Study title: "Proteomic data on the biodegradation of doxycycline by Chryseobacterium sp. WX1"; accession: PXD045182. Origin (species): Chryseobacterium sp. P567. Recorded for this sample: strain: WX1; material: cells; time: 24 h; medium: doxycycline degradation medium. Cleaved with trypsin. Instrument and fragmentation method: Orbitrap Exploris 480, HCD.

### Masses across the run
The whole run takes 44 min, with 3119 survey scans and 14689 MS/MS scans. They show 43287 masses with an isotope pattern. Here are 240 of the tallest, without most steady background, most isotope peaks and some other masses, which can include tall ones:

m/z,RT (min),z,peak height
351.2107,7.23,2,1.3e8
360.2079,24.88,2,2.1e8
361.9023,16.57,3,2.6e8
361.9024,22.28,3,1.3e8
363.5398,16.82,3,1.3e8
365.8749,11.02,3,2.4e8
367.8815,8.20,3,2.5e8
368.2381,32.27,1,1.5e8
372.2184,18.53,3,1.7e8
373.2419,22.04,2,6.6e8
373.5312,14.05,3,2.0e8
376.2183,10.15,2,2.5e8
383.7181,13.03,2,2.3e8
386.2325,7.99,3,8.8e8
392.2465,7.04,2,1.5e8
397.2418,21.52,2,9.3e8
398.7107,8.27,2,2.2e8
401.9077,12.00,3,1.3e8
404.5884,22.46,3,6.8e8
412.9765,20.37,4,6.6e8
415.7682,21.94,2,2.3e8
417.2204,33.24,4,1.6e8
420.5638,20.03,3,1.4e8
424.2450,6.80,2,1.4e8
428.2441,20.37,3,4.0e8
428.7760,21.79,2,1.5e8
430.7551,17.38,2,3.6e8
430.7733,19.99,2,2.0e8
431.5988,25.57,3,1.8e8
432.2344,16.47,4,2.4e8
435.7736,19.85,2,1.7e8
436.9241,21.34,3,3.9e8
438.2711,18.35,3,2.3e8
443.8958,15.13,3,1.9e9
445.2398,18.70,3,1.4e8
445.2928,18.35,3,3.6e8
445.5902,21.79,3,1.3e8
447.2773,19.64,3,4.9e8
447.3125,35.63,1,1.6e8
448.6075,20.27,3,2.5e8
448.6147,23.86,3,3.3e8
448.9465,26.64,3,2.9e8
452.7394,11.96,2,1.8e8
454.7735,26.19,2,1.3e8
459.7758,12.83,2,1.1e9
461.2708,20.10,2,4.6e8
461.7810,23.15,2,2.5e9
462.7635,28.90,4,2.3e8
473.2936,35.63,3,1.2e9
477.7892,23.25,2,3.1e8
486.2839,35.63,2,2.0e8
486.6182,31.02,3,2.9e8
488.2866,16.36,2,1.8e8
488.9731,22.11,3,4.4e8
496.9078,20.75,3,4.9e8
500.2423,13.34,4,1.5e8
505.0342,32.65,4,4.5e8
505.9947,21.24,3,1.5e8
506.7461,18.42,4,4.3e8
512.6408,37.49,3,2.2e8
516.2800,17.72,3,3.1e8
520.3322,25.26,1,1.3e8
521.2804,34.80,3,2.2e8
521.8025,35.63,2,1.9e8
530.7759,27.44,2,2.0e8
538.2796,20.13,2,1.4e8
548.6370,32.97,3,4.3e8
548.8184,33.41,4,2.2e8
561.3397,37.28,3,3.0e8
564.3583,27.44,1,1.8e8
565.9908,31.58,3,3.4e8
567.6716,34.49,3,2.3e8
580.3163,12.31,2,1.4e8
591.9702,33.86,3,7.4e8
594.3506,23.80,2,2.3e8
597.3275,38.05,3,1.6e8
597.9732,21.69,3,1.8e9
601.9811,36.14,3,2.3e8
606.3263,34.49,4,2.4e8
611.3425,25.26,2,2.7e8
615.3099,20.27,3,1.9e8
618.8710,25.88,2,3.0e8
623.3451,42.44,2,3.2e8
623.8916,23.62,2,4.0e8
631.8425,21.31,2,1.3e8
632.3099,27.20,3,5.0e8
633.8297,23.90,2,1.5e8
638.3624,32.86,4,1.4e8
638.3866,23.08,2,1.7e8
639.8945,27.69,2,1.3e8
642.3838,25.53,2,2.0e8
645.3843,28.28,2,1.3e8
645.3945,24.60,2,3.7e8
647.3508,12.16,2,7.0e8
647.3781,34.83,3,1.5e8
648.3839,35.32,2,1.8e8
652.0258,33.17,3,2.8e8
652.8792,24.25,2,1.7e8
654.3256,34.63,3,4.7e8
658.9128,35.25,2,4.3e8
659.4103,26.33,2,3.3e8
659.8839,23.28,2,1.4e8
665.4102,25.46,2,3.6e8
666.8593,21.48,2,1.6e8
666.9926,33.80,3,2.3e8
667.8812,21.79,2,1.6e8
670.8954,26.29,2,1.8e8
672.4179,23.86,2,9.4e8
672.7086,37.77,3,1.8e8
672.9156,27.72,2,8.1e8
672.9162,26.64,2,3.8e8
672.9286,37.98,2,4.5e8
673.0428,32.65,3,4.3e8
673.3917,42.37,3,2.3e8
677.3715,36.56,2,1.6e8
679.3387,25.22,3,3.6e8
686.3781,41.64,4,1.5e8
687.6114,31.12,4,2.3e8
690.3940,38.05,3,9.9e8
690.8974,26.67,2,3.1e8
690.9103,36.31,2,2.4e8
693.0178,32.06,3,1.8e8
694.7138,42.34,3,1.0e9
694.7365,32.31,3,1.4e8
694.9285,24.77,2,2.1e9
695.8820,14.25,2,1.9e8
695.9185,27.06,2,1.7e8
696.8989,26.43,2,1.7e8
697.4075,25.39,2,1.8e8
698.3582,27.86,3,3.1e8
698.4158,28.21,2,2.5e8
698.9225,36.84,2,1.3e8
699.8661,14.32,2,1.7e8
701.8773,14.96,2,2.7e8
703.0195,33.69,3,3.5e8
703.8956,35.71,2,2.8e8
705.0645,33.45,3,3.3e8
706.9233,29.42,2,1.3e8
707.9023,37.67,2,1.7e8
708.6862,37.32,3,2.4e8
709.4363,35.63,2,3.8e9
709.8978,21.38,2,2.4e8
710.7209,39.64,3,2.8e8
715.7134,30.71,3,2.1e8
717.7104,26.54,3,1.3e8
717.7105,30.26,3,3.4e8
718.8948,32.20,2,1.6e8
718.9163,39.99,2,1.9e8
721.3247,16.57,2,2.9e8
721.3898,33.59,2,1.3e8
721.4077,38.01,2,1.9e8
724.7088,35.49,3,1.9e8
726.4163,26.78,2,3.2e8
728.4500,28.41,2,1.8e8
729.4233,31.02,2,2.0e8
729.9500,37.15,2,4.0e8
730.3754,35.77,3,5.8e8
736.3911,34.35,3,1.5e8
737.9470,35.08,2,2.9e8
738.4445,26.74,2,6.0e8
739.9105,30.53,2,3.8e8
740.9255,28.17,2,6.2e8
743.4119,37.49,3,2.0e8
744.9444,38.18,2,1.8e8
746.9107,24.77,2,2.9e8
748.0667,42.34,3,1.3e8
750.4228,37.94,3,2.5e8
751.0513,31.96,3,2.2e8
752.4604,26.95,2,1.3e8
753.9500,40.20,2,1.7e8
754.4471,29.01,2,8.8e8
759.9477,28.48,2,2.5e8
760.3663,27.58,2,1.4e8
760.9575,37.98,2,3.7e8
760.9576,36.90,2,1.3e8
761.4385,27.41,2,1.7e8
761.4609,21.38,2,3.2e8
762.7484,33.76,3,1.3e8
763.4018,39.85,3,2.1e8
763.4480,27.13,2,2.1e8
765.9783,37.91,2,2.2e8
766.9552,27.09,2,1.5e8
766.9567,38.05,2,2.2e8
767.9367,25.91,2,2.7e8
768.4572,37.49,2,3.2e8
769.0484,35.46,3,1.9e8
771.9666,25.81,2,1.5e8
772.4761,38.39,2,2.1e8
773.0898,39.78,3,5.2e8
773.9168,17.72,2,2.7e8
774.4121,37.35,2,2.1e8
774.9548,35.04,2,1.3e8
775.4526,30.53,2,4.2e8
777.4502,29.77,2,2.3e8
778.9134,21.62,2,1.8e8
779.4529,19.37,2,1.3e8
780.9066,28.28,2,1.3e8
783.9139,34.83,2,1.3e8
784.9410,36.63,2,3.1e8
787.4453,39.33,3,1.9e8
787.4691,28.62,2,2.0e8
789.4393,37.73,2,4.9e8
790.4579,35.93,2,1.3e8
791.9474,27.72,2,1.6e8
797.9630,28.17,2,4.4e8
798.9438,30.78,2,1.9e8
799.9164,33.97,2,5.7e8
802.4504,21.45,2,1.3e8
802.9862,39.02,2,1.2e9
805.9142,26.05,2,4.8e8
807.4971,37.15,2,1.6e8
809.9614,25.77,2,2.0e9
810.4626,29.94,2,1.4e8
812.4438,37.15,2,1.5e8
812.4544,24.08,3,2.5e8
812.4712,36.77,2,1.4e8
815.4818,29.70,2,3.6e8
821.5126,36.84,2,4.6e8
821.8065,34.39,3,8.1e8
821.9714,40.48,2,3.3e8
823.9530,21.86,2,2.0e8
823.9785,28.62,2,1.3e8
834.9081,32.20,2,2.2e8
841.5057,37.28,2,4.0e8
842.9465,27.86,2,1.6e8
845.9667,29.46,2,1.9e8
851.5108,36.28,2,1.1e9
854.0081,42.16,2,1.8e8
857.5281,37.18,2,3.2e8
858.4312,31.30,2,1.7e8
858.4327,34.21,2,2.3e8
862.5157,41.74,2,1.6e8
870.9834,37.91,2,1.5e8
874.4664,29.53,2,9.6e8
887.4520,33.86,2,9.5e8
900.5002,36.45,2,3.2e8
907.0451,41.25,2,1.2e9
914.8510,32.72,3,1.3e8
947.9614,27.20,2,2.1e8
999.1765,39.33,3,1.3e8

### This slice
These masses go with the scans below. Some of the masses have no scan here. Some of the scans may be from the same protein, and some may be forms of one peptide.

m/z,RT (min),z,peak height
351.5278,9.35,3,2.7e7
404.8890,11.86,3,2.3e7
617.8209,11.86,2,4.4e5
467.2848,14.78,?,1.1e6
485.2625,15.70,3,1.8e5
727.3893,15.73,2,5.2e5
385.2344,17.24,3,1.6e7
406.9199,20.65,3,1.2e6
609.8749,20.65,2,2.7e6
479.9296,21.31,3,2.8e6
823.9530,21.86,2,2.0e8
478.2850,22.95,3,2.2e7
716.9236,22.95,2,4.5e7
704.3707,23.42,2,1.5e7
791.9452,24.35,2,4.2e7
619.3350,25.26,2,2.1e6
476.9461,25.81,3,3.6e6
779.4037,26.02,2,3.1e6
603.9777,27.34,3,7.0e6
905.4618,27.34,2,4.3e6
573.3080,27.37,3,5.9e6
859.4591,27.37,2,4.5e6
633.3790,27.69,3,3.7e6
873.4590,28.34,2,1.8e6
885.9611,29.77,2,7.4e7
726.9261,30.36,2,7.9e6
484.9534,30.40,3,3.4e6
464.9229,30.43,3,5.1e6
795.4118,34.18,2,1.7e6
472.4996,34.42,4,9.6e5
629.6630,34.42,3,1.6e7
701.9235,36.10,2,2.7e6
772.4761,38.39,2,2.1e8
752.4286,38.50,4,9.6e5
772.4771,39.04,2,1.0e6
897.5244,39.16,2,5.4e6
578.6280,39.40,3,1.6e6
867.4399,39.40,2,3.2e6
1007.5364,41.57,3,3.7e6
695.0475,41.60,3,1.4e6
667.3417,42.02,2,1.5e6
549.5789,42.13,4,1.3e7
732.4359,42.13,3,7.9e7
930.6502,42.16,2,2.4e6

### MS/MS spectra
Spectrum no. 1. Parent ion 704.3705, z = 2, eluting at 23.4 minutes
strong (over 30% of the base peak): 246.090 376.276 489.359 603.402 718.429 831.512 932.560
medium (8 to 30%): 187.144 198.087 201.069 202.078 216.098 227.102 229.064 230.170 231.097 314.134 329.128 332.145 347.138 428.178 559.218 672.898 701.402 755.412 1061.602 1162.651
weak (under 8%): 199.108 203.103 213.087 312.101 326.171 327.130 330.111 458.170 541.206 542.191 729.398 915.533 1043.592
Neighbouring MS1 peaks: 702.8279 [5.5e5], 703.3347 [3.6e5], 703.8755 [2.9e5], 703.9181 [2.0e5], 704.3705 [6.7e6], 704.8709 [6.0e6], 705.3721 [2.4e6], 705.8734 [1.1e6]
Putative IDs: {"MNTETIDNIK[TMT6plex]": "confident, 99%"}
Source protein: Cyclohexane-1-carbonyl-CoA dehydrogenase (EG352_02810, A0A3G5Z578, Chryseobacterium indologenes)
Explained peaks: 198.09 -> internal NT-H2O | 203.10 -> internal TE-CO | 213.09 -> internal TE-H2O | 216.10 -> internal NT | 229.06 -> b2-NH3 | 230.17 -> tag ion | 231.10 -> internal TE | 246.09 -> b2 | 314.13 -> internal TET-H2O | 329.13 -> b3-H2O | 330.11 -> b3-NH3 | 332.15 -> internal TET | 347.14 -> b3 | 376.28 -> y1 | 458.17 -> b4-H2O | 489.36 -> y2 | 559.22 -> b5-H2O | 603.40 -> y3 | 701.40 -> y4-NH3 | 718.43 -> y4 | 831.51 -> y5 | 915.53 -> y6-NH3 | 932.56 -> y6 | 1043.59 -> y7-H2O | 1061.60 -> y7 | 1162.65 -> y8

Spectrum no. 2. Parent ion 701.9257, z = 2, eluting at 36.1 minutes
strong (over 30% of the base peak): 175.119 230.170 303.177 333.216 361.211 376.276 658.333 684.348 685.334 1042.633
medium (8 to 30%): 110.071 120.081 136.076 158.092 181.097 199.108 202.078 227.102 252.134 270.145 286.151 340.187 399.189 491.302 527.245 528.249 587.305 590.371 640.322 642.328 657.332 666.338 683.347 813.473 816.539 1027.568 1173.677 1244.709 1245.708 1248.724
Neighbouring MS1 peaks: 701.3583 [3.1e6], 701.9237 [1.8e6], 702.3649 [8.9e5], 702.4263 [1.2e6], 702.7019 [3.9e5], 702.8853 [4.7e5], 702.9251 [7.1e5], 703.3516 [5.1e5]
Putative IDs: {"[TMT6plex]-MPEIIVDK[TMT6plex]": "possible, 60%", "none of these": "possible, 40%"}
Source protein: DNA mismatch repair protein MutL (mutL, A0A411DSD6, Chryseobacterium indologenes), if the peptide is right
Explained peaks: 230.17 -> tag ion | 333.22 -> a1 | 340.19 -> internal PEI | 361.21 -> b1 | 376.28 -> y1 | 491.30 -> y2 | 587.31 -> b3 | 590.37 -> y3 | 813.47 -> b5 | 816.54 -> y5 | 1027.57 -> b7 | 1042.63 -> y7

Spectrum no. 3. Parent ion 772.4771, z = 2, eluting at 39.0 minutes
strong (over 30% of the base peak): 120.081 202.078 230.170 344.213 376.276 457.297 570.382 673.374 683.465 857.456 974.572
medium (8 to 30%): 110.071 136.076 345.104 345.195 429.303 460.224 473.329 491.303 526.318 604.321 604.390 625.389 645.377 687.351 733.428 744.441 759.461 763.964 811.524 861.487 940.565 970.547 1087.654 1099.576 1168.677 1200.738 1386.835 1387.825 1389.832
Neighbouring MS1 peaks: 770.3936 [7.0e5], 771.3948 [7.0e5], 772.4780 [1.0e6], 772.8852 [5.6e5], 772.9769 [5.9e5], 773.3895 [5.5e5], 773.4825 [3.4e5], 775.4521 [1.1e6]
Putative IDs: {"[TMT6plex]-NLLLQEIDK[TMT6plex]": "confident, 99%"}
Source protein: Insulinase family protein (EU348_21315, A0A411DTD9, Chryseobacterium indologenes)
Explained peaks: 230.17 -> tag ion | 344.21 -> b1 | 376.28 -> y1 | 429.30 -> a2 | 457.30 -> b2 | 491.30 -> y2 | 570.38 -> b3 | 604.39 -> y3 | 683.47 -> b4 | 733.43 -> y4 | 763.96 -> precursor-NH3++ | 811.52 -> b5 | 861.49 -> y5 | 940.57 -> b6 | 974.57 -> y6 | 1087.65 -> y7 | 1168.68 -> b8 | 1200.74 -> y8

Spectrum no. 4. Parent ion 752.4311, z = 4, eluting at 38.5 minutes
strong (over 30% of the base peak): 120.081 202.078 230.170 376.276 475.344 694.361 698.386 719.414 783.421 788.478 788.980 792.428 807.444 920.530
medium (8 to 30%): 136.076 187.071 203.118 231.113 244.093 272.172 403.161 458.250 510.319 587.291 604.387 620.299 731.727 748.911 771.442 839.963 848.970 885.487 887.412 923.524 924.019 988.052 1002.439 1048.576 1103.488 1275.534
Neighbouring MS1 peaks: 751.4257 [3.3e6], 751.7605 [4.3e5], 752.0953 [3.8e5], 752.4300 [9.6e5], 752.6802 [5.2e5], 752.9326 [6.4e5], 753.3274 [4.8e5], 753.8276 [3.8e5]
Putative IDs: {"[TMT6plex]-DYSVLLLQGK[TMT6plex]PTEGQSLDEVK[TMT6plex]": "probable, 90%"}
Source protein: Insulinase family protein (EU348_21315, A0A411DTD9, Chryseobacterium indologenes)
Explained peaks: 136.08 -> immonium Y | 230.17 -> tag ion | 376.28 -> y1 | 475.34 -> y2 | 604.39 -> y3 | 694.36 -> b4 | 719.41 -> y4 | 788.48 -> b10++ | 788.98 -> b10++ 13C | 807.44 -> b5 | 920.53 -> b6 | 923.52 -> y13++ | 924.02 -> y13++ 13C

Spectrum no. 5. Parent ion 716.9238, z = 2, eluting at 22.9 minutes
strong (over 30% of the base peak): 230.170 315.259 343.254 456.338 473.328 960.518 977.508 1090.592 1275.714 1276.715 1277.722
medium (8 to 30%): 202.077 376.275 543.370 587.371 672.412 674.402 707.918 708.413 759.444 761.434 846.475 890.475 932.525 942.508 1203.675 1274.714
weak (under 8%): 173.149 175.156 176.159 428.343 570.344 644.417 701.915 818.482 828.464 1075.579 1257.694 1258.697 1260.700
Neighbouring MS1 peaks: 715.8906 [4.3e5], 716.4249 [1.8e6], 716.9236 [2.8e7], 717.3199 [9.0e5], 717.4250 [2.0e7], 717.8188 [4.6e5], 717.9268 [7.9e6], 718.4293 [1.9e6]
Putative IDs: {"[TMT6plex]-IISESSNPK[TMT6plex]": "confident, 99%"}
Source protein: Glycerol-3-phosphate dehydrogenase (EU348_14760, A0A411DU34, Chryseobacterium indologenes)
Explained peaks: 230.17 -> tag ion | 315.26 -> a1 | 343.25 -> b1 | 376.28 -> y1 | 428.34 -> a2 | 456.34 -> b2 | 473.33 -> y2 | 543.37 -> b3 | 570.34 -> y3-NH3 | 587.37 -> y3 | 644.42 -> a4 | 672.41 -> b4 | 674.40 -> y4 | 707.92 -> precursor-H2O++ | 708.41 -> precursor-NH3++ | 759.44 -> b5 | 761.43 -> y5 | 818.48 -> a6 | 828.46 -> b6-H2O | 846.48 -> b6 | 890.48 -> y6 | 932.53 -> a7 | 942.51 -> b7-H2O | 960.52 -> b7 | 977.51 -> y7 | 1090.59 -> y8

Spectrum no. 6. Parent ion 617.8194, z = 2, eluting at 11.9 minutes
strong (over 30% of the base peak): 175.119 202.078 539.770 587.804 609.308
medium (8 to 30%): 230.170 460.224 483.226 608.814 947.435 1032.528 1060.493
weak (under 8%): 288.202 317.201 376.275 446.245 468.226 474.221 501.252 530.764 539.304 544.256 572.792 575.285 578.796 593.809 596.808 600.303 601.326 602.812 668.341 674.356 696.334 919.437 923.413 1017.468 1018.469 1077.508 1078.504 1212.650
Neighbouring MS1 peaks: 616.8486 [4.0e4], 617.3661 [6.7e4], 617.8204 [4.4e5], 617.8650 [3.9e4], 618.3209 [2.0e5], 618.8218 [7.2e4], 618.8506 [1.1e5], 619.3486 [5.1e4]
Putative IDs: {"[TMT6plex]-SEVENHIR with a sodium ion in place of a proton (+21.982 Da) (unlocalised)": "probable, 90%"}
Source protein: Protein MgtC (EG352_11150, A0AAD0YVM9, Chryseobacterium indologenes)
Explained peaks: 175.12 -> y1 | 230.17 -> tag ion | 288.20 -> y2 | 317.20 -> b1 | 468.23 -> b2 | 474.22 -> b6++ | 530.76 -> b7++ | 539.30 -> y4 | 608.81 -> precursor-H2O++ | 609.31 -> precursor-NH3++ | 668.34 -> y5 | 696.33 -> b4 | 919.44 -> a6 | 947.44 -> b6

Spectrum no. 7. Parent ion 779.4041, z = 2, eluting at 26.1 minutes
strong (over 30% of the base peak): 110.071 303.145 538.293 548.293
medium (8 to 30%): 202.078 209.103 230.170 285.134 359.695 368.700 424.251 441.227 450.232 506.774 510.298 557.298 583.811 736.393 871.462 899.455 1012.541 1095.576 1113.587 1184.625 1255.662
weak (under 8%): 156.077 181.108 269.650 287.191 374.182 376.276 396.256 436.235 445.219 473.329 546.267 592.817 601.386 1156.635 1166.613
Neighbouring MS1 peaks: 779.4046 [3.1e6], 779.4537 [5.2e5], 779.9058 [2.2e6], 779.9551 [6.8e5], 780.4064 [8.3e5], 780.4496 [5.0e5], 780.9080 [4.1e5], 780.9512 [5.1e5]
Putative IDs: {"[TMT6plex]-GHNPTYLTAAHF": "confident, 99%"}
Source protein: Glycerol-3-phosphate dehydrogenase (EU348_14760, A0A411DU34, Chryseobacterium indologenes)
Explained peaks: 110.07 -> immonium H | 181.11 -> internal AH-CO | 209.10 -> internal AH | 230.17 -> tag ion | 285.13 -> y2-H2O | 287.19 -> b1 | 303.15 -> y2 | 374.18 -> y3 | 396.26 -> a2 | 424.25 -> b2 | 441.23 -> b6-H2O++ | 445.22 -> y4 | 450.23 -> b6++ | 506.77 -> b7++ | 510.30 -> a3 | 538.29 -> b3 | 546.27 -> y5 | 548.29 -> b8-H2O++ | 557.30 -> b8++ | 583.81 -> b9-H2O++ | 592.82 -> b9++ | 736.39 -> b5 | 871.46 -> a6 | 899.46 -> b6 | 1012.54 -> b7 | 1095.58 -> b8-H2O | 1113.59 -> b8 | 1156.64 -> a9 | 1166.61 -> b9-H2O | 1184.63 -> b9 | 1255.66 -> b10

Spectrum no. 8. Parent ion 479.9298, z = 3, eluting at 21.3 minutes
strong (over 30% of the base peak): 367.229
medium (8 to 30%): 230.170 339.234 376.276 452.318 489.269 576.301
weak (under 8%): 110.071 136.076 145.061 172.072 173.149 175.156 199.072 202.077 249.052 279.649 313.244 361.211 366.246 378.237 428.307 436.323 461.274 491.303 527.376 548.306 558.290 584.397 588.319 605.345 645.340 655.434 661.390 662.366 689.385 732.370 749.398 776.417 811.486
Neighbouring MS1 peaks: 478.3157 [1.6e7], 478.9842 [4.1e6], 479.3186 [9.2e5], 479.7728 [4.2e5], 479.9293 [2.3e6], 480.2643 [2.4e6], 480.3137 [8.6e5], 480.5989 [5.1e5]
Putative IDs: {"[TMT6plex]-MQSLSGNDK[TMT6plex]": "confident, 99%"}
Source protein: Protein MgtC (EG352_11150, A0AAD0YVM9, Chryseobacterium indologenes)
Explained peaks: 230.17 -> tag ion | 361.21 -> b1 | 376.28 -> y1 | 461.27 -> a2 | 489.27 -> b2 | 491.30 -> y2 | 548.31 -> a3 | 558.29 -> b3-H2O | 576.30 -> b3 | 588.32 -> y3-NH3 | 605.35 -> y3 | 645.34 -> y4-NH3 | 661.39 -> a4 | 662.37 -> y4 | 689.39 -> b4 | 732.37 -> y5-NH3 | 749.40 -> y5 | 776.42 -> b5

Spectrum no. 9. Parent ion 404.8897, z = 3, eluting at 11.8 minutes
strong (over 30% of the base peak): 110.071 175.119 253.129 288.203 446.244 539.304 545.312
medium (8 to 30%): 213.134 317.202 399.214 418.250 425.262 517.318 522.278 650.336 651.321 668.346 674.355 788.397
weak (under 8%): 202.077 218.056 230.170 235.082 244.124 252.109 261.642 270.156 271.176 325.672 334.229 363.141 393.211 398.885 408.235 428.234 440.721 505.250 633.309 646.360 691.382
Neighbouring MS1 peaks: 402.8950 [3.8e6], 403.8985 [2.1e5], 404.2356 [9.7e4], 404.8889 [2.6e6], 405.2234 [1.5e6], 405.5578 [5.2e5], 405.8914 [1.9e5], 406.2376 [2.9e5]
Compared with scan 6, the neutral mass is about 21.98 Da lighter. Recurring here: that scan's b1, y1, y2, y4 and y5. Shifted by that mass: scan 6's b2 to 446.24, b4 to 674.36.
Putative IDs: {"[TMT6plex]-SEVENHIR": "confident, 99%"}
Source protein: Protein MgtC (EG352_11150, A0AAD0YVM9, Chryseobacterium indologenes)
Explained peaks: 110.07 -> immonium H | 175.12 -> y1 | 213.13 -> y3++ | 230.17 -> tag ion | 252.11 -> internal NH | 261.64 -> y4-NH3++ | 270.16 -> y4++ | 271.18 -> y2-NH3 | 288.20 -> y2 | 317.20 -> b1 | 325.67 -> y5-H2O++ | 398.89 -> precursor-H2O+++ | 399.21 -> precursor-NH3+++ | 408.24 -> y3-NH3 | 418.25 -> a2 | 425.26 -> y3 | 428.23 -> b2-H2O | 446.24 -> b2 | 517.32 -> a3 | 522.28 -> y4-NH3 | 539.30 -> y4 | 545.31 -> b3 | 646.36 -> a4 | 650.34 -> y5-H2O | 651.32 -> y5-NH3 | 668.35 -> y5 | 674.36 -> b4 | 788.40 -> b5

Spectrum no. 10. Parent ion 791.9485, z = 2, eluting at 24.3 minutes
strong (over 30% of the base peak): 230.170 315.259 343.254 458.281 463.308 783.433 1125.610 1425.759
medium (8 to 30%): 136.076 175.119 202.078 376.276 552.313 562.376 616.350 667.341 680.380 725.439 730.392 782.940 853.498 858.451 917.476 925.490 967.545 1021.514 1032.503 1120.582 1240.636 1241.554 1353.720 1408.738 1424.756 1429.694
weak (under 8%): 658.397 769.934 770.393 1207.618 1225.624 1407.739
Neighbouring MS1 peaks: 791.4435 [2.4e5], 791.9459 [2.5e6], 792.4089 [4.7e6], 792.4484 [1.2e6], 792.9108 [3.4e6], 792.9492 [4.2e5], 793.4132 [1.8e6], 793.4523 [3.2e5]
Putative IDs: {"[TMT6plex]-IDGTNQYVSK[TMT6plex]": "confident, 99%"}
Source protein: Leucine--tRNA ligase (leuS, A0AAD0YWU1, Chryseobacterium indologenes)
Explained peaks: 136.08 -> immonium Y | 230.17 -> tag ion | 315.26 -> a1 | 343.25 -> b1 | 376.28 -> y1 | 458.28 -> b2 | 463.31 -> y2 | 562.38 -> y3 | 616.35 -> b4 | 725.44 -> y4 | 730.39 -> b5 | 782.94 -> precursor-H2O++ | 783.43 -> precursor-NH3++ | 853.50 -> y5 | 858.45 -> b6 | 967.55 -> y6 | 1021.51 -> b7 | 1120.58 -> b8 | 1125.61 -> y8 | 1207.62 -> b9 | 1240.64 -> y9

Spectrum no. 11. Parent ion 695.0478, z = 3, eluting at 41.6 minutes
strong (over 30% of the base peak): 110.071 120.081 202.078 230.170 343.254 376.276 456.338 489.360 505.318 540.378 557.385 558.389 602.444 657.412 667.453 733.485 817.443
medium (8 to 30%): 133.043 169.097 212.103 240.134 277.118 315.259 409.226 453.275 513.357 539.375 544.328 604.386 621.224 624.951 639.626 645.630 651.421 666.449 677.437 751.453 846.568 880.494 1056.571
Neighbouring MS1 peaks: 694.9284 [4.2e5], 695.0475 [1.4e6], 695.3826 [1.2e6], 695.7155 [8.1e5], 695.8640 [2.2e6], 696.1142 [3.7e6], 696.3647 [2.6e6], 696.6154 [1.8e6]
Putative IDs: {"[TMT6plex]-NTVIC[Carbamidomethyl]PAAFEFVEK[TMT6plex]": "confident, 99%"}
Source protein: YkgJ family cysteine cluster protein (EU348_18345, A0A411DRM6, Chryseobacterium indologenes)
Explained peaks: 120.08 -> immonium F | 133.04 -> immonium C(cam) | 230.17 -> tag ion | 240.13 -> internal PAA | 376.28 -> y1 | 505.32 -> y2 | 544.33 -> b3 | 604.39 -> y3 | 657.41 -> b4 | 751.45 -> y4 | 817.44 -> b5 | 880.49 -> y5 | 1056.57 -> b8

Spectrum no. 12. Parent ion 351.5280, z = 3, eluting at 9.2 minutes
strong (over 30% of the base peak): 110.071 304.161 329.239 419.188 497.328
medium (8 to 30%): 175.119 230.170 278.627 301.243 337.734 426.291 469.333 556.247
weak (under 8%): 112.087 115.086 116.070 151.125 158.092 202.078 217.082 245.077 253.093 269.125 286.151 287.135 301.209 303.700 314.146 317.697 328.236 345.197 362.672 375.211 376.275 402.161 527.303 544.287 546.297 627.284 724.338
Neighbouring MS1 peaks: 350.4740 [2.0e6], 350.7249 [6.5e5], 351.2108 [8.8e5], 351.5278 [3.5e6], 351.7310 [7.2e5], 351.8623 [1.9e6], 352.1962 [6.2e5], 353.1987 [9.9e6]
Putative IDs: {"[TMT6plex]-VPAHDER": "confident, 99%"}
Source protein: Leucine--tRNA ligase (leuS, A0AAD0YWU1, Chryseobacterium indologenes)
Explained peaks: 110.07 -> immonium H | 112.09 -> immonium R-NH3 | 158.09 -> y1-NH3 | 175.12 -> y1 | 217.08 -> internal DE-CO | 230.17 -> tag ion | 245.08 -> internal DE | 253.09 -> internal HD | 278.63 -> y4++ | 286.15 -> y2-H2O | 287.14 -> y2-NH3 | 301.24 -> a1 | 304.16 -> y2 | 314.15 -> y5++ | 317.70 -> b4++ | 329.24 -> b1 | 362.67 -> y6++ | 375.21 -> b5++ | 402.16 -> y3-NH3 | 419.19 -> y3 | 426.29 -> b2 | 469.33 -> a3 | 497.33 -> b3 | 556.25 -> y4 | 627.28 -> y5 | 724.34 -> y6

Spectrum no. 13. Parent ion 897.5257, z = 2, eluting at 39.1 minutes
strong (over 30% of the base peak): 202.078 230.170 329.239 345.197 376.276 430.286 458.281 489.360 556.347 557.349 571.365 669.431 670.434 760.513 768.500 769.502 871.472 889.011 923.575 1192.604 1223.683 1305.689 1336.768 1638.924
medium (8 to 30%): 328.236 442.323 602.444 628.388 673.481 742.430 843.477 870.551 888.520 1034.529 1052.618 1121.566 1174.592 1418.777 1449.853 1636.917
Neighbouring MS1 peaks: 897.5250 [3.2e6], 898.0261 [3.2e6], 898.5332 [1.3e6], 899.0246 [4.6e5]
Putative IDs: {"[TMT6plex]-DILGNEYSAILK[TMT6plex]": "confident, 99%"}
Source protein: Glycerol-3-phosphate dehydrogenase (EU348_14760, A0A411DU34, Chryseobacterium indologenes)
Explained peaks: 230.17 -> tag ion | 345.20 -> b1 | 376.28 -> y1 | 430.29 -> a2 | 458.28 -> b2 | 489.36 -> y2 | 571.37 -> b3 | 602.44 -> y3 | 628.39 -> b4 | 673.48 -> y4 | 742.43 -> b5 | 760.51 -> y5 | 843.48 -> a6 | 871.47 -> b6 | 888.52 -> precursor-H2O++ | 889.01 -> precursor-NH3++ | 923.58 -> y6 | 1034.53 -> b7 | 1052.62 -> y7 | 1121.57 -> b8 | 1174.59 -> b9-H2O | 1192.60 -> b9 | 1223.68 -> y9 | 1305.69 -> b10 | 1336.77 -> y10 | 1418.78 -> b11 | 1449.85 -> y11

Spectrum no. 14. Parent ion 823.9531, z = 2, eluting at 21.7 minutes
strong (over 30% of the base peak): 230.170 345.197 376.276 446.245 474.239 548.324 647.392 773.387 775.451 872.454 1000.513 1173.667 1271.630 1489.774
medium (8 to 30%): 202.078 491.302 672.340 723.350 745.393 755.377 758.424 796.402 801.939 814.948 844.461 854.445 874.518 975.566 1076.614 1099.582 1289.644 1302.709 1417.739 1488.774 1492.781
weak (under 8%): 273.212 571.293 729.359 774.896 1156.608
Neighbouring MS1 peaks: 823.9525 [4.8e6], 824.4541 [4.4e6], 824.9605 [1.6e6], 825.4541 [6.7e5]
Putative IDs: {"[TMT6plex]-DEPTTVQVGDK[TMT6plex]": "confident, 99%"}
Source protein: Co-chaperonin GroES (groES, A0A1Z3W4N7, Chryseobacterium indologenes)
Explained peaks: 230.17 -> tag ion | 345.20 -> b1 | 376.28 -> y1 | 446.25 -> a2 | 474.24 -> b2 | 491.30 -> y2 | 548.32 -> y3 | 571.29 -> b3 | 647.39 -> y4 | 672.34 -> b4 | 745.39 -> a5 | 755.38 -> b5-H2O | 758.42 -> y5-NH3 | 773.39 -> b5 | 775.45 -> y5 | 814.95 -> precursor-H2O++ | 844.46 -> a6 | 854.45 -> b6-H2O | 872.45 -> b6 | 874.52 -> y6 | 975.57 -> y7 | 1000.51 -> b7 | 1076.61 -> y8 | 1099.58 -> b8 | 1156.61 -> b9 | 1173.67 -> y9 | 1271.63 -> b10 | 1302.71 -> y10

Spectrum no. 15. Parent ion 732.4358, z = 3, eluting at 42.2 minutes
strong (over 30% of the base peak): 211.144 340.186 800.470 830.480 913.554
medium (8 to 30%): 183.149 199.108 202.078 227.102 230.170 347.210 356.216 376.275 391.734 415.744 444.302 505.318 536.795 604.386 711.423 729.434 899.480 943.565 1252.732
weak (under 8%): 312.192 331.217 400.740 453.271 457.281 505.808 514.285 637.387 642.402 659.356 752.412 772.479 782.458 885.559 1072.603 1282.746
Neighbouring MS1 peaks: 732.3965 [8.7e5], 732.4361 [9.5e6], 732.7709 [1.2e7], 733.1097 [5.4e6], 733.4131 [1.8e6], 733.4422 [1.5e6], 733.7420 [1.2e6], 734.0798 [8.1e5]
Putative IDs: {"[TMT6plex]-TLPTSALPLELPEVEK[TMT6plex]": "confident, 99%"}
Source protein: Leucine--tRNA ligase (leuS, A0AAD0YWU1, Chryseobacterium indologenes)
Explained peaks: 183.15 -> internal LP-CO | 199.11 -> internal PT | 211.14 -> internal LP | 227.10 -> internal PE | 230.17 -> tag ion | 312.19 -> internal LPT | 331.22 -> b1 | 340.19 -> internal PLE | 356.22 -> internal LEL | 376.28 -> y1 | 415.74 -> y5++ | 444.30 -> b2 | 453.27 -> internal LPLE | 505.32 -> y2 | 604.39 -> y3 | 642.40 -> b4 | 711.42 -> b5-H2O | 729.43 -> b5 | 772.48 -> a6 | 782.46 -> b6-H2O | 800.47 -> b6 | 830.48 -> y5 | 885.56 -> a7 | 913.55 -> b7 | 943.57 -> y6 | 1072.60 -> y7 | 1252.73 -> b10 | 1282.75 -> y9

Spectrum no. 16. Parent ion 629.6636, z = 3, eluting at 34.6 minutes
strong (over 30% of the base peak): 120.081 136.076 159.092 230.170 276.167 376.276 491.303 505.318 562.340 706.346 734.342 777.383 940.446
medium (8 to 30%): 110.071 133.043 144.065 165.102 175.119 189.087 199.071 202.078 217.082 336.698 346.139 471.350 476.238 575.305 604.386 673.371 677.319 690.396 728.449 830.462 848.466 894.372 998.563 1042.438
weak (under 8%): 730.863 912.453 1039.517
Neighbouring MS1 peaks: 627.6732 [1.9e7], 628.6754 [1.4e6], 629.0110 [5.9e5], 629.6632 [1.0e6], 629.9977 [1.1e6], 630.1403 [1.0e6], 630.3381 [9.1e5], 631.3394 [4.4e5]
Putative IDs: {"[TMT6plex]-DMVMAYVGTQADK[TMT6plex]": "confident, 99%"}
Source protein: Insulinase family protein (EU348_21315, A0A411DTD9, Chryseobacterium indologenes)
Explained peaks: 136.08 -> immonium Y | 230.17 -> tag ion | 336.70 -> y4-H2O++ | 376.28 -> y1 | 476.24 -> b2 | 491.30 -> y2 | 562.34 -> y3 | 575.31 -> b3 | 673.37 -> y4-NH3 | 690.40 -> y4 | 706.35 -> b4 | 777.38 -> b5 | 830.46 -> y6-H2O | 848.47 -> y6 | 912.45 -> a6 | 940.45 -> b6 | 1039.52 -> b7

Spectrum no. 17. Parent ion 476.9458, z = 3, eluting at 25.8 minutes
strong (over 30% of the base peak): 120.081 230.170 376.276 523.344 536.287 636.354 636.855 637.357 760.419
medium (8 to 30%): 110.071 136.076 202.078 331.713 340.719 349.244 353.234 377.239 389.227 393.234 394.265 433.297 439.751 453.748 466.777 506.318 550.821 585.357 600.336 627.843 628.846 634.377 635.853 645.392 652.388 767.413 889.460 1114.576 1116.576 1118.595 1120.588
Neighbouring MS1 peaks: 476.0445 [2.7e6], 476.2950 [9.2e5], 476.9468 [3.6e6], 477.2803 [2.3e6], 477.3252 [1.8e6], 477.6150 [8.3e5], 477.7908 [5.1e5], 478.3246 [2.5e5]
Putative IDs: {"[TMT6plex]-YLRDEFK[TMT6plex]": "confident, 99%"}
Source protein: Glycerol-3-phosphate dehydrogenase (EU348_14760, A0A411DU34, Chryseobacterium indologenes)
Explained peaks: 120.08 -> immonium F | 136.08 -> immonium Y | 230.17 -> tag ion | 331.71 -> b3++ | 376.28 -> y1 | 389.23 -> b4++ | 393.23 -> b1 | 453.75 -> b5++ | 506.32 -> b2 | 523.34 -> y2 | 634.38 -> y3-H2O | 645.39 -> b3-NH3 | 652.39 -> y3 | 760.42 -> b4-NH3 | 767.41 -> y4 | 889.46 -> b5-NH3

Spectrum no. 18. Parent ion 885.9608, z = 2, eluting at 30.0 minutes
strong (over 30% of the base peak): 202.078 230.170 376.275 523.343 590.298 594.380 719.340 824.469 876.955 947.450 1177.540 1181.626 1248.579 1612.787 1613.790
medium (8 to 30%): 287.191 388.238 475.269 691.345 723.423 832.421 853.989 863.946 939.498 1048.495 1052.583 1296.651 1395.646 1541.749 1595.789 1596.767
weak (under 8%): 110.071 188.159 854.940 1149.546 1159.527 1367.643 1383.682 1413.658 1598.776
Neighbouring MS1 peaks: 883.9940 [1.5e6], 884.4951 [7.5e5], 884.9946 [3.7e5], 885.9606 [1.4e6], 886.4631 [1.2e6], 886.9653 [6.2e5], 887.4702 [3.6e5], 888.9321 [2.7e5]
Putative IDs: {"[TMT6plex]-GTSDELDTEAFK[TMT6plex]": "confident, 99%"}
Source protein: Leucine--tRNA ligase (leuS, A0AAD0YWU1, Chryseobacterium indologenes)
Explained peaks: 230.17 -> tag ion | 287.19 -> b1 | 376.28 -> y1 | 388.24 -> b2 | 475.27 -> b3 | 523.34 -> y2 | 590.30 -> b4 | 594.38 -> y3 | 691.35 -> a5 | 719.34 -> b5 | 723.42 -> y4 | 824.47 -> y5 | 832.42 -> b6 | 876.96 -> precursor-H2O++ | 939.50 -> y6 | 947.45 -> b7 | 1048.50 -> b8 | 1052.58 -> y7 | 1149.55 -> a9 | 1159.53 -> b9-H2O | 1177.54 -> b9 | 1181.63 -> y8 | 1248.58 -> b10 | 1296.65 -> y9 | 1367.64 -> a11 | 1383.68 -> y10 | 1395.65 -> b11

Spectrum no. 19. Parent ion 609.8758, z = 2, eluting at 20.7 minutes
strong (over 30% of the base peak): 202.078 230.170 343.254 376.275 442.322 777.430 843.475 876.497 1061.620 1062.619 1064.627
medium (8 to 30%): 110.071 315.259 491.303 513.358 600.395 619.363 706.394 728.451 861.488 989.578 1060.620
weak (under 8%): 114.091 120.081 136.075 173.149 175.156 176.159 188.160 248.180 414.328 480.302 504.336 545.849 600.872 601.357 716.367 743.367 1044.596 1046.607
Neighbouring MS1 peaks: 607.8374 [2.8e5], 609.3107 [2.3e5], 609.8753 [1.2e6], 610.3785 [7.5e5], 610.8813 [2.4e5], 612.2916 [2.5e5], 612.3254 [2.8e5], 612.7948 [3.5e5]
Putative IDs: {"[TMT6plex]-LVASQDK[TMT6plex]": "confident, 99%"}
Source protein: Insulinase family protein (EU348_21315, A0A411DTD9, Chryseobacterium indologenes)
Explained peaks: 230.17 -> tag ion | 315.26 -> a1 | 343.25 -> b1 | 376.28 -> y1 | 414.33 -> a2 | 442.32 -> b2 | 491.30 -> y2 | 513.36 -> b3 | 600.40 -> b4 | 600.87 -> precursor-H2O++ | 601.36 -> precursor-NH3++ | 619.36 -> y3 | 706.39 -> y4 | 728.45 -> b5 | 777.43 -> y5 | 843.48 -> b6 | 876.50 -> y6

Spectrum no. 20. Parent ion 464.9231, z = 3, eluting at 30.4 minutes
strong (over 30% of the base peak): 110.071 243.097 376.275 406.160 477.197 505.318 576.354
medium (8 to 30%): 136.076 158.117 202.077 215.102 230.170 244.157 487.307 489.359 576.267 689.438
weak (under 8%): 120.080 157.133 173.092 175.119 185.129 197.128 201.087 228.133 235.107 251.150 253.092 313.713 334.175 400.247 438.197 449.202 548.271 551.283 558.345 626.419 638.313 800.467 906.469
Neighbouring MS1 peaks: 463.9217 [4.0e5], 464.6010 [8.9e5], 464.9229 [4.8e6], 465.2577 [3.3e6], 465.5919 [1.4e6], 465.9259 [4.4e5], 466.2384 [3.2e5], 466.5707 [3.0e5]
Putative IDs: unknown

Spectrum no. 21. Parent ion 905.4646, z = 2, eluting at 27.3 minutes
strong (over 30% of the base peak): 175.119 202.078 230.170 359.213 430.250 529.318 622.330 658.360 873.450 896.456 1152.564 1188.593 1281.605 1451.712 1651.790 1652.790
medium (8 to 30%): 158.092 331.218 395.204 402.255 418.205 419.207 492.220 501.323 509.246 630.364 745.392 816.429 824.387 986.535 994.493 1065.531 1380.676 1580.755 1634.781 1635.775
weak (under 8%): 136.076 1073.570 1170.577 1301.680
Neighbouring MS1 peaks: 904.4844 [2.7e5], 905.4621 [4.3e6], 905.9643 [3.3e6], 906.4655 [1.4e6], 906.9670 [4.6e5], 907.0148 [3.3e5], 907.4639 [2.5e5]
Putative IDs: {"[TMT6plex]-EAVESAGISDINGYR": "confident, 99%"}
Source protein: Beta-ACP synthase (AOB46_09195, A0A0N0IWF9, Chryseobacterium indologenes)
Explained peaks: 136.08 -> immonium Y | 158.09 -> y1-NH3 | 175.12 -> y1 | 230.17 -> tag ion | 331.22 -> a1 | 359.21 -> b1 | 395.20 -> y3 | 402.26 -> a2 | 430.25 -> b2 | 492.22 -> y4-NH3 | 501.32 -> a3 | 509.25 -> y4 | 529.32 -> b3 | 622.33 -> y5 | 630.36 -> a4 | 658.36 -> b4 | 745.39 -> b5 | 816.43 -> b6 | 824.39 -> y7 | 873.45 -> b7 | 896.46 -> precursor-H2O++ | 986.54 -> b8 | 994.49 -> y9 | 1065.53 -> y10 | 1073.57 -> b9 | 1152.56 -> y11 | 1170.58 -> b10-H2O | 1188.59 -> b10 | 1281.61 -> y12 | 1301.68 -> b11 | 1380.68 -> y13 | 1451.71 -> y14

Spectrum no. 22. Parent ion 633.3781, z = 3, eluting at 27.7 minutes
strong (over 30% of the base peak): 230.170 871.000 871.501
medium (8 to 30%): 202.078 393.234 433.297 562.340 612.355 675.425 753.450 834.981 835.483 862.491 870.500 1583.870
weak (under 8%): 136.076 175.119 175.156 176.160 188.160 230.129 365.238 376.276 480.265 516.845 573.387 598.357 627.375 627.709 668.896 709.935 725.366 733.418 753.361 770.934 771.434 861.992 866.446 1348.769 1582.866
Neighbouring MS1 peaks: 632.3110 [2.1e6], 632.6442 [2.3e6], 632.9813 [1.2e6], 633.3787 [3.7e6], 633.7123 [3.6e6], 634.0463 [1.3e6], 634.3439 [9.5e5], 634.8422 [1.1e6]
Putative IDs: {"[TMT6plex]-YSGSELK[TMT6plex]LEGK[TMT6plex]": "confident, 99%"}
Source protein: Co-chaperonin GroES (groES, A0A1Z3W4N7, Chryseobacterium indologenes)
Explained peaks: 136.08 -> immonium Y | 230.17 -> tag ion | 365.24 -> a1 | 376.28 -> y1 | 393.23 -> b1 | 433.30 -> y2 | 480.27 -> b2 | 516.85 -> y5++ | 562.34 -> y3 | 573.39 -> y6++ | 612.36 -> b7++ | 627.38 -> precursor-H2O+++ | 627.71 -> precursor-NH3+++ | 668.90 -> b8++ | 675.43 -> y4 | 709.94 -> y9++ | 725.37 -> a5 | 733.42 -> b9++ | 753.36 -> b5 | 753.45 -> y10++ | 866.45 -> b6

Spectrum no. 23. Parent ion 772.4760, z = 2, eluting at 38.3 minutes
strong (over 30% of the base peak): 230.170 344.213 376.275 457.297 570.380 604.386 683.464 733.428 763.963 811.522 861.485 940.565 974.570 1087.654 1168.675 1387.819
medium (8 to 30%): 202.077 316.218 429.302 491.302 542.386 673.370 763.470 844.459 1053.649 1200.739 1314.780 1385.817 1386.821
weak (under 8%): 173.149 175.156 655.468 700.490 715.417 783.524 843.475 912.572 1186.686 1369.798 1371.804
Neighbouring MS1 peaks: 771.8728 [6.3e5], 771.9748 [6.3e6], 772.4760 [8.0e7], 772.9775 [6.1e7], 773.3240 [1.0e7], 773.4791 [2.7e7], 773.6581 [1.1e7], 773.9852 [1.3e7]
The same precursor as scan 3. Shared peaks include that scan's y1, y2, y3, y4, y5, y6, y7 and y8.
Putative IDs: {"[TMT6plex]-NLLLQEIDK[TMT6plex]": "confident, 99%"}
Source protein: Insulinase family protein (EU348_21315, A0A411DTD9, Chryseobacterium indologenes)
Explained peaks: 230.17 -> tag ion | 316.22 -> a1 | 344.21 -> b1 | 376.28 -> y1 | 429.30 -> a2 | 457.30 -> b2 | 491.30 -> y2 | 542.39 -> a3 | 570.38 -> b3 | 604.39 -> y3 | 655.47 -> a4 | 683.46 -> b4 | 715.42 -> y4-H2O | 733.43 -> y4 | 763.47 -> precursor-H2O++ | 763.96 -> precursor-NH3++ | 783.52 -> a5 | 811.52 -> b5 | 843.48 -> y5-H2O | 844.46 -> y5-NH3 | 861.49 -> y5 | 912.57 -> a6 | 940.57 -> b6 | 974.57 -> y6 | 1053.65 -> b7 | 1087.65 -> y7 | 1168.68 -> b8 | 1200.74 -> y8

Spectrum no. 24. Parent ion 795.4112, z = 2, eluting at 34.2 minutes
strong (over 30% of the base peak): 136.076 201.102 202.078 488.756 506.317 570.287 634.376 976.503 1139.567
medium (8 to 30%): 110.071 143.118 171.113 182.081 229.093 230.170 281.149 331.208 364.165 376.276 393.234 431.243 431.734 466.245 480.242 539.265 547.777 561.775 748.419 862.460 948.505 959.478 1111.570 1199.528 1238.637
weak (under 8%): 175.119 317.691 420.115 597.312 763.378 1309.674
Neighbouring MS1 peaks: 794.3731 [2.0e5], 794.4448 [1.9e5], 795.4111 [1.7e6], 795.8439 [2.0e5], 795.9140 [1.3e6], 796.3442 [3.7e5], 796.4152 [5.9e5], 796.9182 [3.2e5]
Putative IDs: {"[TMT6plex]-YLQNNNYVAVY": "confident, 99%"}
Source protein: Insulinase family protein (EU348_21315, A0A411DTD9, Chryseobacterium indologenes)
Explained peaks: 136.08 -> immonium Y | 143.12 -> internal VA-CO | 171.11 -> internal VA | 182.08 -> y1 | 229.09 -> internal NN | 230.17 -> tag ion | 281.15 -> y2 | 393.23 -> b1 | 506.32 -> b2 | 634.38 -> b3 | 748.42 -> b4 | 862.46 -> b5 | 948.51 -> a6 | 959.48 -> b6-NH3 | 976.50 -> b6 | 1111.57 -> a7 | 1139.57 -> b7 | 1238.64 -> b8 | 1309.67 -> b9

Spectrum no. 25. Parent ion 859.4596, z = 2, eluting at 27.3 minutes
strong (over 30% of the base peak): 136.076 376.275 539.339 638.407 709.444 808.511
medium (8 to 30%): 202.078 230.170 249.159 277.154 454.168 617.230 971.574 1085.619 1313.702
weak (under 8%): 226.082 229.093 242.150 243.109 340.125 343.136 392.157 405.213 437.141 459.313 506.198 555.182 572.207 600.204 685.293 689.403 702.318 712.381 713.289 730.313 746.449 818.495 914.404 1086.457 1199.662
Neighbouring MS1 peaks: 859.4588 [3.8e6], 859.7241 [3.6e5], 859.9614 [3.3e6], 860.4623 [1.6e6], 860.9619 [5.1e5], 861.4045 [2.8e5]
Putative IDs: {"YLQNNNYVAVYK[TMT6plex]": "confident, 99%"}
Source protein: Insulinase family protein (EU348_21315, A0A411DTD9, Chryseobacterium indologenes)
Explained peaks: 136.08 -> immonium Y | 229.09 -> internal NN | 230.17 -> tag ion | 242.15 -> internal LQ | 243.11 -> internal QN | 249.16 -> a2 | 277.15 -> b2 | 343.14 -> internal NNN | 376.28 -> y1 | 392.16 -> internal NNY | 405.21 -> b3 | 506.20 -> internal NNNY | 539.34 -> y2 | 638.41 -> y3 | 709.44 -> y4 | 730.31 -> b6-NH3 | 808.51 -> y5 | 971.57 -> y6 | 1085.62 -> y7 | 1199.66 -> y8 | 1313.70 -> y9

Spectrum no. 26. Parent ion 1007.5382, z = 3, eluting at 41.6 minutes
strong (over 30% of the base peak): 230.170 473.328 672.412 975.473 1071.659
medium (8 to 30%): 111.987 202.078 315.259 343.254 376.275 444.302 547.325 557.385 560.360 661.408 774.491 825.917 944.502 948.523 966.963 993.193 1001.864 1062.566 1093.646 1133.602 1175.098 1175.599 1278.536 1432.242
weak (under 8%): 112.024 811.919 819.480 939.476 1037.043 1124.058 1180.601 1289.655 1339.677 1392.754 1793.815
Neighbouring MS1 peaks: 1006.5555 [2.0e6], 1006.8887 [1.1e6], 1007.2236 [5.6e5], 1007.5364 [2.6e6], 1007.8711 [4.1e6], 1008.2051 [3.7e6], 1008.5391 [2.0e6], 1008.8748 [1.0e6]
Putative IDs: no reliable match

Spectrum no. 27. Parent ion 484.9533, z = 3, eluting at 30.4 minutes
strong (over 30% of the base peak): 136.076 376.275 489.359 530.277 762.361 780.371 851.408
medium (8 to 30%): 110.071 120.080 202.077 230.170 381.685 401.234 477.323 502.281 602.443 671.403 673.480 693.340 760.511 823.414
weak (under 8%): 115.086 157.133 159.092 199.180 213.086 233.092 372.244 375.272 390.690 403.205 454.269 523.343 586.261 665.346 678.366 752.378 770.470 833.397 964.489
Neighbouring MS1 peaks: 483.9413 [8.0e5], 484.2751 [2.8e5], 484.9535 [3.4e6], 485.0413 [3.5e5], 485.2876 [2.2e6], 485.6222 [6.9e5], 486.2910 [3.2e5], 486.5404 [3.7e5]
Relative to scan 13, the neutral mass is about 341.20 Da lighter. The peaks in common include that scan's y1, y2, y3, y4 and y5. Shifted by that mass: that scan's b5 to 401.23 (b2 here), b6 to 530.28 (b3 here), b7 to 693.34 (b4 here), b8 to 780.37 (b5 here), b9 to 851.41 (b6 here).
Putative IDs: {"[TMT6plex]-GNEYSAILK[TMT6plex]": "confident, 99%"}
Source protein: Glycerol-3-phosphate dehydrogenase (EU348_14760, A0A411DU34, Chryseobacterium indologenes)
Explained peaks: 136.08 -> immonium Y | 230.17 -> tag ion | 372.24 -> y5-NH3++ | 376.28 -> y1 | 401.23 -> b2 | 489.36 -> y2 | 502.28 -> a3 | 530.28 -> b3 | 602.44 -> y3 | 665.35 -> a4 | 673.48 -> y4 | 693.34 -> b4 | 752.38 -> a5 | 760.51 -> y5 | 762.36 -> b5-H2O | 780.37 -> b5 | 823.41 -> a6 | 833.40 -> b6-H2O | 851.41 -> b6 | 964.49 -> b7

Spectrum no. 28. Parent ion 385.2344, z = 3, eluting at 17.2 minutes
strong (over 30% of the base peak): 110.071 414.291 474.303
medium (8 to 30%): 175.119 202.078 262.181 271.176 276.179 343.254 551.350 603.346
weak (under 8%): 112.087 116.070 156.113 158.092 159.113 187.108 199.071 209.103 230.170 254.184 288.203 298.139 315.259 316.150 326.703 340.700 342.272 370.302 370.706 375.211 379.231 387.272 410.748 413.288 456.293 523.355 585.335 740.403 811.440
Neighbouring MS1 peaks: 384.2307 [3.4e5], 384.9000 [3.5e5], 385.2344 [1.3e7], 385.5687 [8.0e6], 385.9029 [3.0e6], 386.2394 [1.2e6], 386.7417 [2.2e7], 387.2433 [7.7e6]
Putative IDs: {"[TMT6plex]-IAHESVLR": "confident, 99%"}
Source protein: DNA mismatch repair protein MutL (mutL, A0A411DSD6, Chryseobacterium indologenes)
Explained peaks: 110.07 -> immonium H | 112.09 -> immonium R-NH3 | 158.09 -> y1-NH3 | 159.11 -> internal SV-CO | 175.12 -> y1 | 187.11 -> internal SV | 209.10 -> internal AH | 230.17 -> tag ion | 271.18 -> y2-NH3 | 276.18 -> b3++ | 288.20 -> y2 | 298.14 -> internal ESV-H2O | 315.26 -> a1 | 316.15 -> internal ESV | 340.70 -> b4++ | 343.25 -> b1 | 370.71 -> y6++ | 375.21 -> b5-H2O++ | 379.23 -> precursor-H2O+++ | 387.27 -> y3 | 414.29 -> b2 | 456.29 -> y4-H2O | 474.30 -> y4 | 523.36 -> a3 | 551.35 -> b3 | 585.34 -> y5-H2O | 603.35 -> y5 | 740.40 -> y6 | 811.44 -> y7

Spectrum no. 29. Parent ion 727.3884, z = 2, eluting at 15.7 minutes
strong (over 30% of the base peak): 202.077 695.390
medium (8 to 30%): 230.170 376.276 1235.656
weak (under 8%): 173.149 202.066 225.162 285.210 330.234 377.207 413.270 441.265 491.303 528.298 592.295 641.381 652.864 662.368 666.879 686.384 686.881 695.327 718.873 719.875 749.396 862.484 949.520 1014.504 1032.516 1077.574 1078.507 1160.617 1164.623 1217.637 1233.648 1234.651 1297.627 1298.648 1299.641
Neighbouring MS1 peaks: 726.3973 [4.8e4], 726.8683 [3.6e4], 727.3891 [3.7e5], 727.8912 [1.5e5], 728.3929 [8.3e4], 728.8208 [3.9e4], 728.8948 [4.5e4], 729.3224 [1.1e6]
Against scan 8, this peptide measures about 15.99 Da heavier. Shared peaks include that scan's y1, y2, y4 and y5. Moved by the same mass: scan 8's b1 to 377.21, b3 to 592.30.
Putative IDs: {"[TMT6plex]-M[Oxidation]QSLSGNDK[TMT6plex]": "probable, 90%"}
Source protein: Protein MgtC (EG352_11150, A0AAD0YVM9, Chryseobacterium indologenes)
Explained peaks: 230.17 -> tag ion | 376.28 -> y1 | 377.21 -> b1 | 441.27 -> b2-CH4SO | 491.30 -> y2 | 528.30 -> b3-CH4SO | 592.30 -> b3 | 641.38 -> b4-CH4SO | 662.37 -> y4 | 695.39 -> precursor-CH4SO++ | 718.87 -> precursor-NH3++ | 749.40 -> y5 | 862.48 -> y6 | 949.52 -> y7 | 1014.50 -> b8-CH4SO | 1077.57 -> y8 | 1078.51 -> b8

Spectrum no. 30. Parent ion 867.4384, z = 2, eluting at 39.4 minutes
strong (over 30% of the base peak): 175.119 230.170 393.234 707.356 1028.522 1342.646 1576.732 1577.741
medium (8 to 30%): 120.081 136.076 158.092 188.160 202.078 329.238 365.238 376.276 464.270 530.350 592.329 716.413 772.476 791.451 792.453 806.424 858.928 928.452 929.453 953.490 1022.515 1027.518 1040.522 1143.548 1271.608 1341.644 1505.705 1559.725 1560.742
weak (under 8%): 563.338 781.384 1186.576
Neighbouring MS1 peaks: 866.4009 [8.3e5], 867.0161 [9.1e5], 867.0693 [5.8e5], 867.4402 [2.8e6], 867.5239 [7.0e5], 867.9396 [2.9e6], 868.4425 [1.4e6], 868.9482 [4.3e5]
Putative IDs: {"[TMT6plex]-YAQDVFSYLQDR": "confident, 99%"}
Source protein: DUF4350 domain-containing protein (EU348_11945, A0A411DNI7, Chryseobacterium indologenes)
Explained peaks: 120.08 -> immonium F | 136.08 -> immonium Y | 158.09 -> y1-NH3 | 175.12 -> y1 | 230.17 -> tag ion | 365.24 -> a1 | 393.23 -> b1 | 464.27 -> b2 | 592.33 -> b3 | 707.36 -> b4 | 781.38 -> y6 | 806.42 -> b5 | 858.93 -> precursor-NH3++ | 928.45 -> y7 | 929.45 -> y7 13C | 953.49 -> b6 | 1022.52 -> b7-H2O | 1027.52 -> y8 | 1028.52 -> y8 13C | 1040.52 -> b7 | 1341.64 -> y11

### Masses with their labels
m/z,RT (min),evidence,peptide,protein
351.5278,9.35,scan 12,[TMT6plex]-VPAHDER,leuS
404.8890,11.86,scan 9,[TMT6plex]-SEVENHIR,Protein MgtC (A0AAD0YVM9)
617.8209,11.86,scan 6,"[TMT6plex]-SEVENHIR plus a sodium ion in place of a proton (+21.982 Da), site not determined",Protein MgtC (A0AAD0YVM9)
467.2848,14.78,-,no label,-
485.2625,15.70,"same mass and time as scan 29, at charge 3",[TMT6plex]-M[Oxidation]QSLSGNDK[TMT6plex],Protein MgtC (A0AAD0YVM9)
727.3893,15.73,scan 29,[TMT6plex]-M[Oxidation]QSLSGNDK[TMT6plex],Protein MgtC (A0AAD0YVM9)
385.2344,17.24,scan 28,[TMT6plex]-IAHESVLR,mutL
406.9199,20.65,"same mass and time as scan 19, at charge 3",[TMT6plex]-LVASQDK[TMT6plex],Insulinase family protein (A0A411DTD9)
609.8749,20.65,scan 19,[TMT6plex]-LVASQDK[TMT6plex],Insulinase family protein (A0A411DTD9)
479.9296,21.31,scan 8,[TMT6plex]-MQSLSGNDK[TMT6plex],Protein MgtC (A0AAD0YVM9)
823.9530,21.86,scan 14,[TMT6plex]-DEPTTVQVGDK[TMT6plex],groES
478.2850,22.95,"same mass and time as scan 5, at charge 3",[TMT6plex]-IISESSNPK[TMT6plex],Glycerol-3-phosphate dehydrogenase (A0A411DU34)
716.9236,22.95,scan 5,[TMT6plex]-IISESSNPK[TMT6plex],Glycerol-3-phosphate dehydrogenase (A0A411DU34)
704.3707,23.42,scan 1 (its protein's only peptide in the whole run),MNTETIDNIK[TMT6plex],Cyclohexane-1-carbonyl-CoA dehydrogenase (A0A3G5Z578) (rests on one peptide)
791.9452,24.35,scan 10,[TMT6plex]-IDGTNQYVSK[TMT6plex],leuS
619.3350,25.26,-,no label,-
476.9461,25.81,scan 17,[TMT6plex]-YLRDEFK[TMT6plex],Glycerol-3-phosphate dehydrogenase (A0A411DU34)
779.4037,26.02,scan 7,[TMT6plex]-GHNPTYLTAAHF,Glycerol-3-phosphate dehydrogenase (A0A411DU34)
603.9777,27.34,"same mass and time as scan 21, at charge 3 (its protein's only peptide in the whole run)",[TMT6plex]-EAVESAGISDINGYR,Beta-ACP synthase (A0A0N0IWF9) (rests on one peptide)
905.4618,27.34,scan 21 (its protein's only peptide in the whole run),[TMT6plex]-EAVESAGISDINGYR,Beta-ACP synthase (A0A0N0IWF9) (rests on one peptide)
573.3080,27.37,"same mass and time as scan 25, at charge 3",YLQNNNYVAVYK[TMT6plex],Insulinase family protein (A0A411DTD9)
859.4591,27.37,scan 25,YLQNNNYVAVYK[TMT6plex],Insulinase family protein (A0A411DTD9)
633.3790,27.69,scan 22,[TMT6plex]-YSGSELK[TMT6plex]LEGK[TMT6plex],groES
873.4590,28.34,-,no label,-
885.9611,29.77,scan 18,[TMT6plex]-GTSDELDTEAFK[TMT6plex],leuS
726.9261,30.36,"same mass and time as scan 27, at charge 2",[TMT6plex]-GNEYSAILK[TMT6plex],Glycerol-3-phosphate dehydrogenase (A0A411DU34)
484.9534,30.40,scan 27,[TMT6plex]-GNEYSAILK[TMT6plex],Glycerol-3-phosphate dehydrogenase (A0A411DU34)
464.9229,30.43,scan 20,no label,-
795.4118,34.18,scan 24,[TMT6plex]-YLQNNNYVAVY,Insulinase family protein (A0A411DTD9)
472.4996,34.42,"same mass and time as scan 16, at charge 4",[TMT6plex]-DMVMAYVGTQADK[TMT6plex],Insulinase family protein (A0A411DTD9)
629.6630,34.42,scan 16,[TMT6plex]-DMVMAYVGTQADK[TMT6plex],Insulinase family protein (A0A411DTD9)
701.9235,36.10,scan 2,[TMT6plex]-MPEIIVDK[TMT6plex] (uncertain),"mutL, if the peptide is right"
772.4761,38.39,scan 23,[TMT6plex]-NLLLQEIDK[TMT6plex],Insulinase family protein (A0A411DTD9)
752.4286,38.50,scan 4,[TMT6plex]-DYSVLLLQGK[TMT6plex]PTEGQSLDEVK[TMT6plex],Insulinase family protein (A0A411DTD9)
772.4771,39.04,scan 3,[TMT6plex]-NLLLQEIDK[TMT6plex],Insulinase family protein (A0A411DTD9)
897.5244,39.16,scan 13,[TMT6plex]-DILGNEYSAILK[TMT6plex],Glycerol-3-phosphate dehydrogenase (A0A411DU34)
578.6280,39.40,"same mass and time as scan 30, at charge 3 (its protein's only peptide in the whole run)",[TMT6plex]-YAQDVFSYLQDR,DUF4350 domain-containing protein (A0A411DNI7) (rests on one peptide)
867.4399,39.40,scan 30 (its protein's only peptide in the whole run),[TMT6plex]-YAQDVFSYLQDR,DUF4350 domain-containing protein (A0A411DNI7) (rests on one peptide)
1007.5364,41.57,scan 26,no label,-
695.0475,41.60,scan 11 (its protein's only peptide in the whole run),[TMT6plex]-NTVIC[Carbamidomethyl]PAAFEFVEK[TMT6plex],YkgJ family cysteine cluster protein (A0A411DRM6) (rests on one peptide)
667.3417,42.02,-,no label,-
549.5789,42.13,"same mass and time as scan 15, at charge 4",[TMT6plex]-TLPTSALPLELPEVEK[TMT6plex],leuS
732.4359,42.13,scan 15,[TMT6plex]-TLPTSALPLELPEVEK[TMT6plex],leuS
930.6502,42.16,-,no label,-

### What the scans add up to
- Scans 3, 4, 16, 19, 23, 24 and 25: 6 peptides of Insulinase family protein (EU348_21315, A0A411DTD9, Chryseobacterium indologenes). These scans cover residues 390-419, 490-501, 846-858 and 950-956 of its 979 residues.
- Scans 5, 7, 13, 17 and 27: 5 peptides of Glycerol-3-phosphate dehydrogenase (EU348_14760, A0A411DU34, Chryseobacterium indologenes). These scans cover residues 6-14, 62-73, 137-143 and 198-209 of its 346 residues.
- Scans 6, 8, 9 and 29: 2 peptides of Protein MgtC (EG352_11150, A0AAD0YVM9, Chryseobacterium indologenes). These scans cover residues 153-160 and 164-172 of its 232 residues.
- Scans 10, 12, 15 and 18: 4 peptides of Leucine--tRNA ligase (leuS, A0AAD0YWU1, Chryseobacterium indologenes). These scans cover residues 395-401, 497-512, 646-655 and 675-686 of its 937 residues.
- Scans 14 and 22: 2 peptides of Co-chaperonin GroES (groES, A0A1Z3W4N7, Chryseobacterium indologenes). These scans cover residues 51-61 and 67-77 of its 92 residues.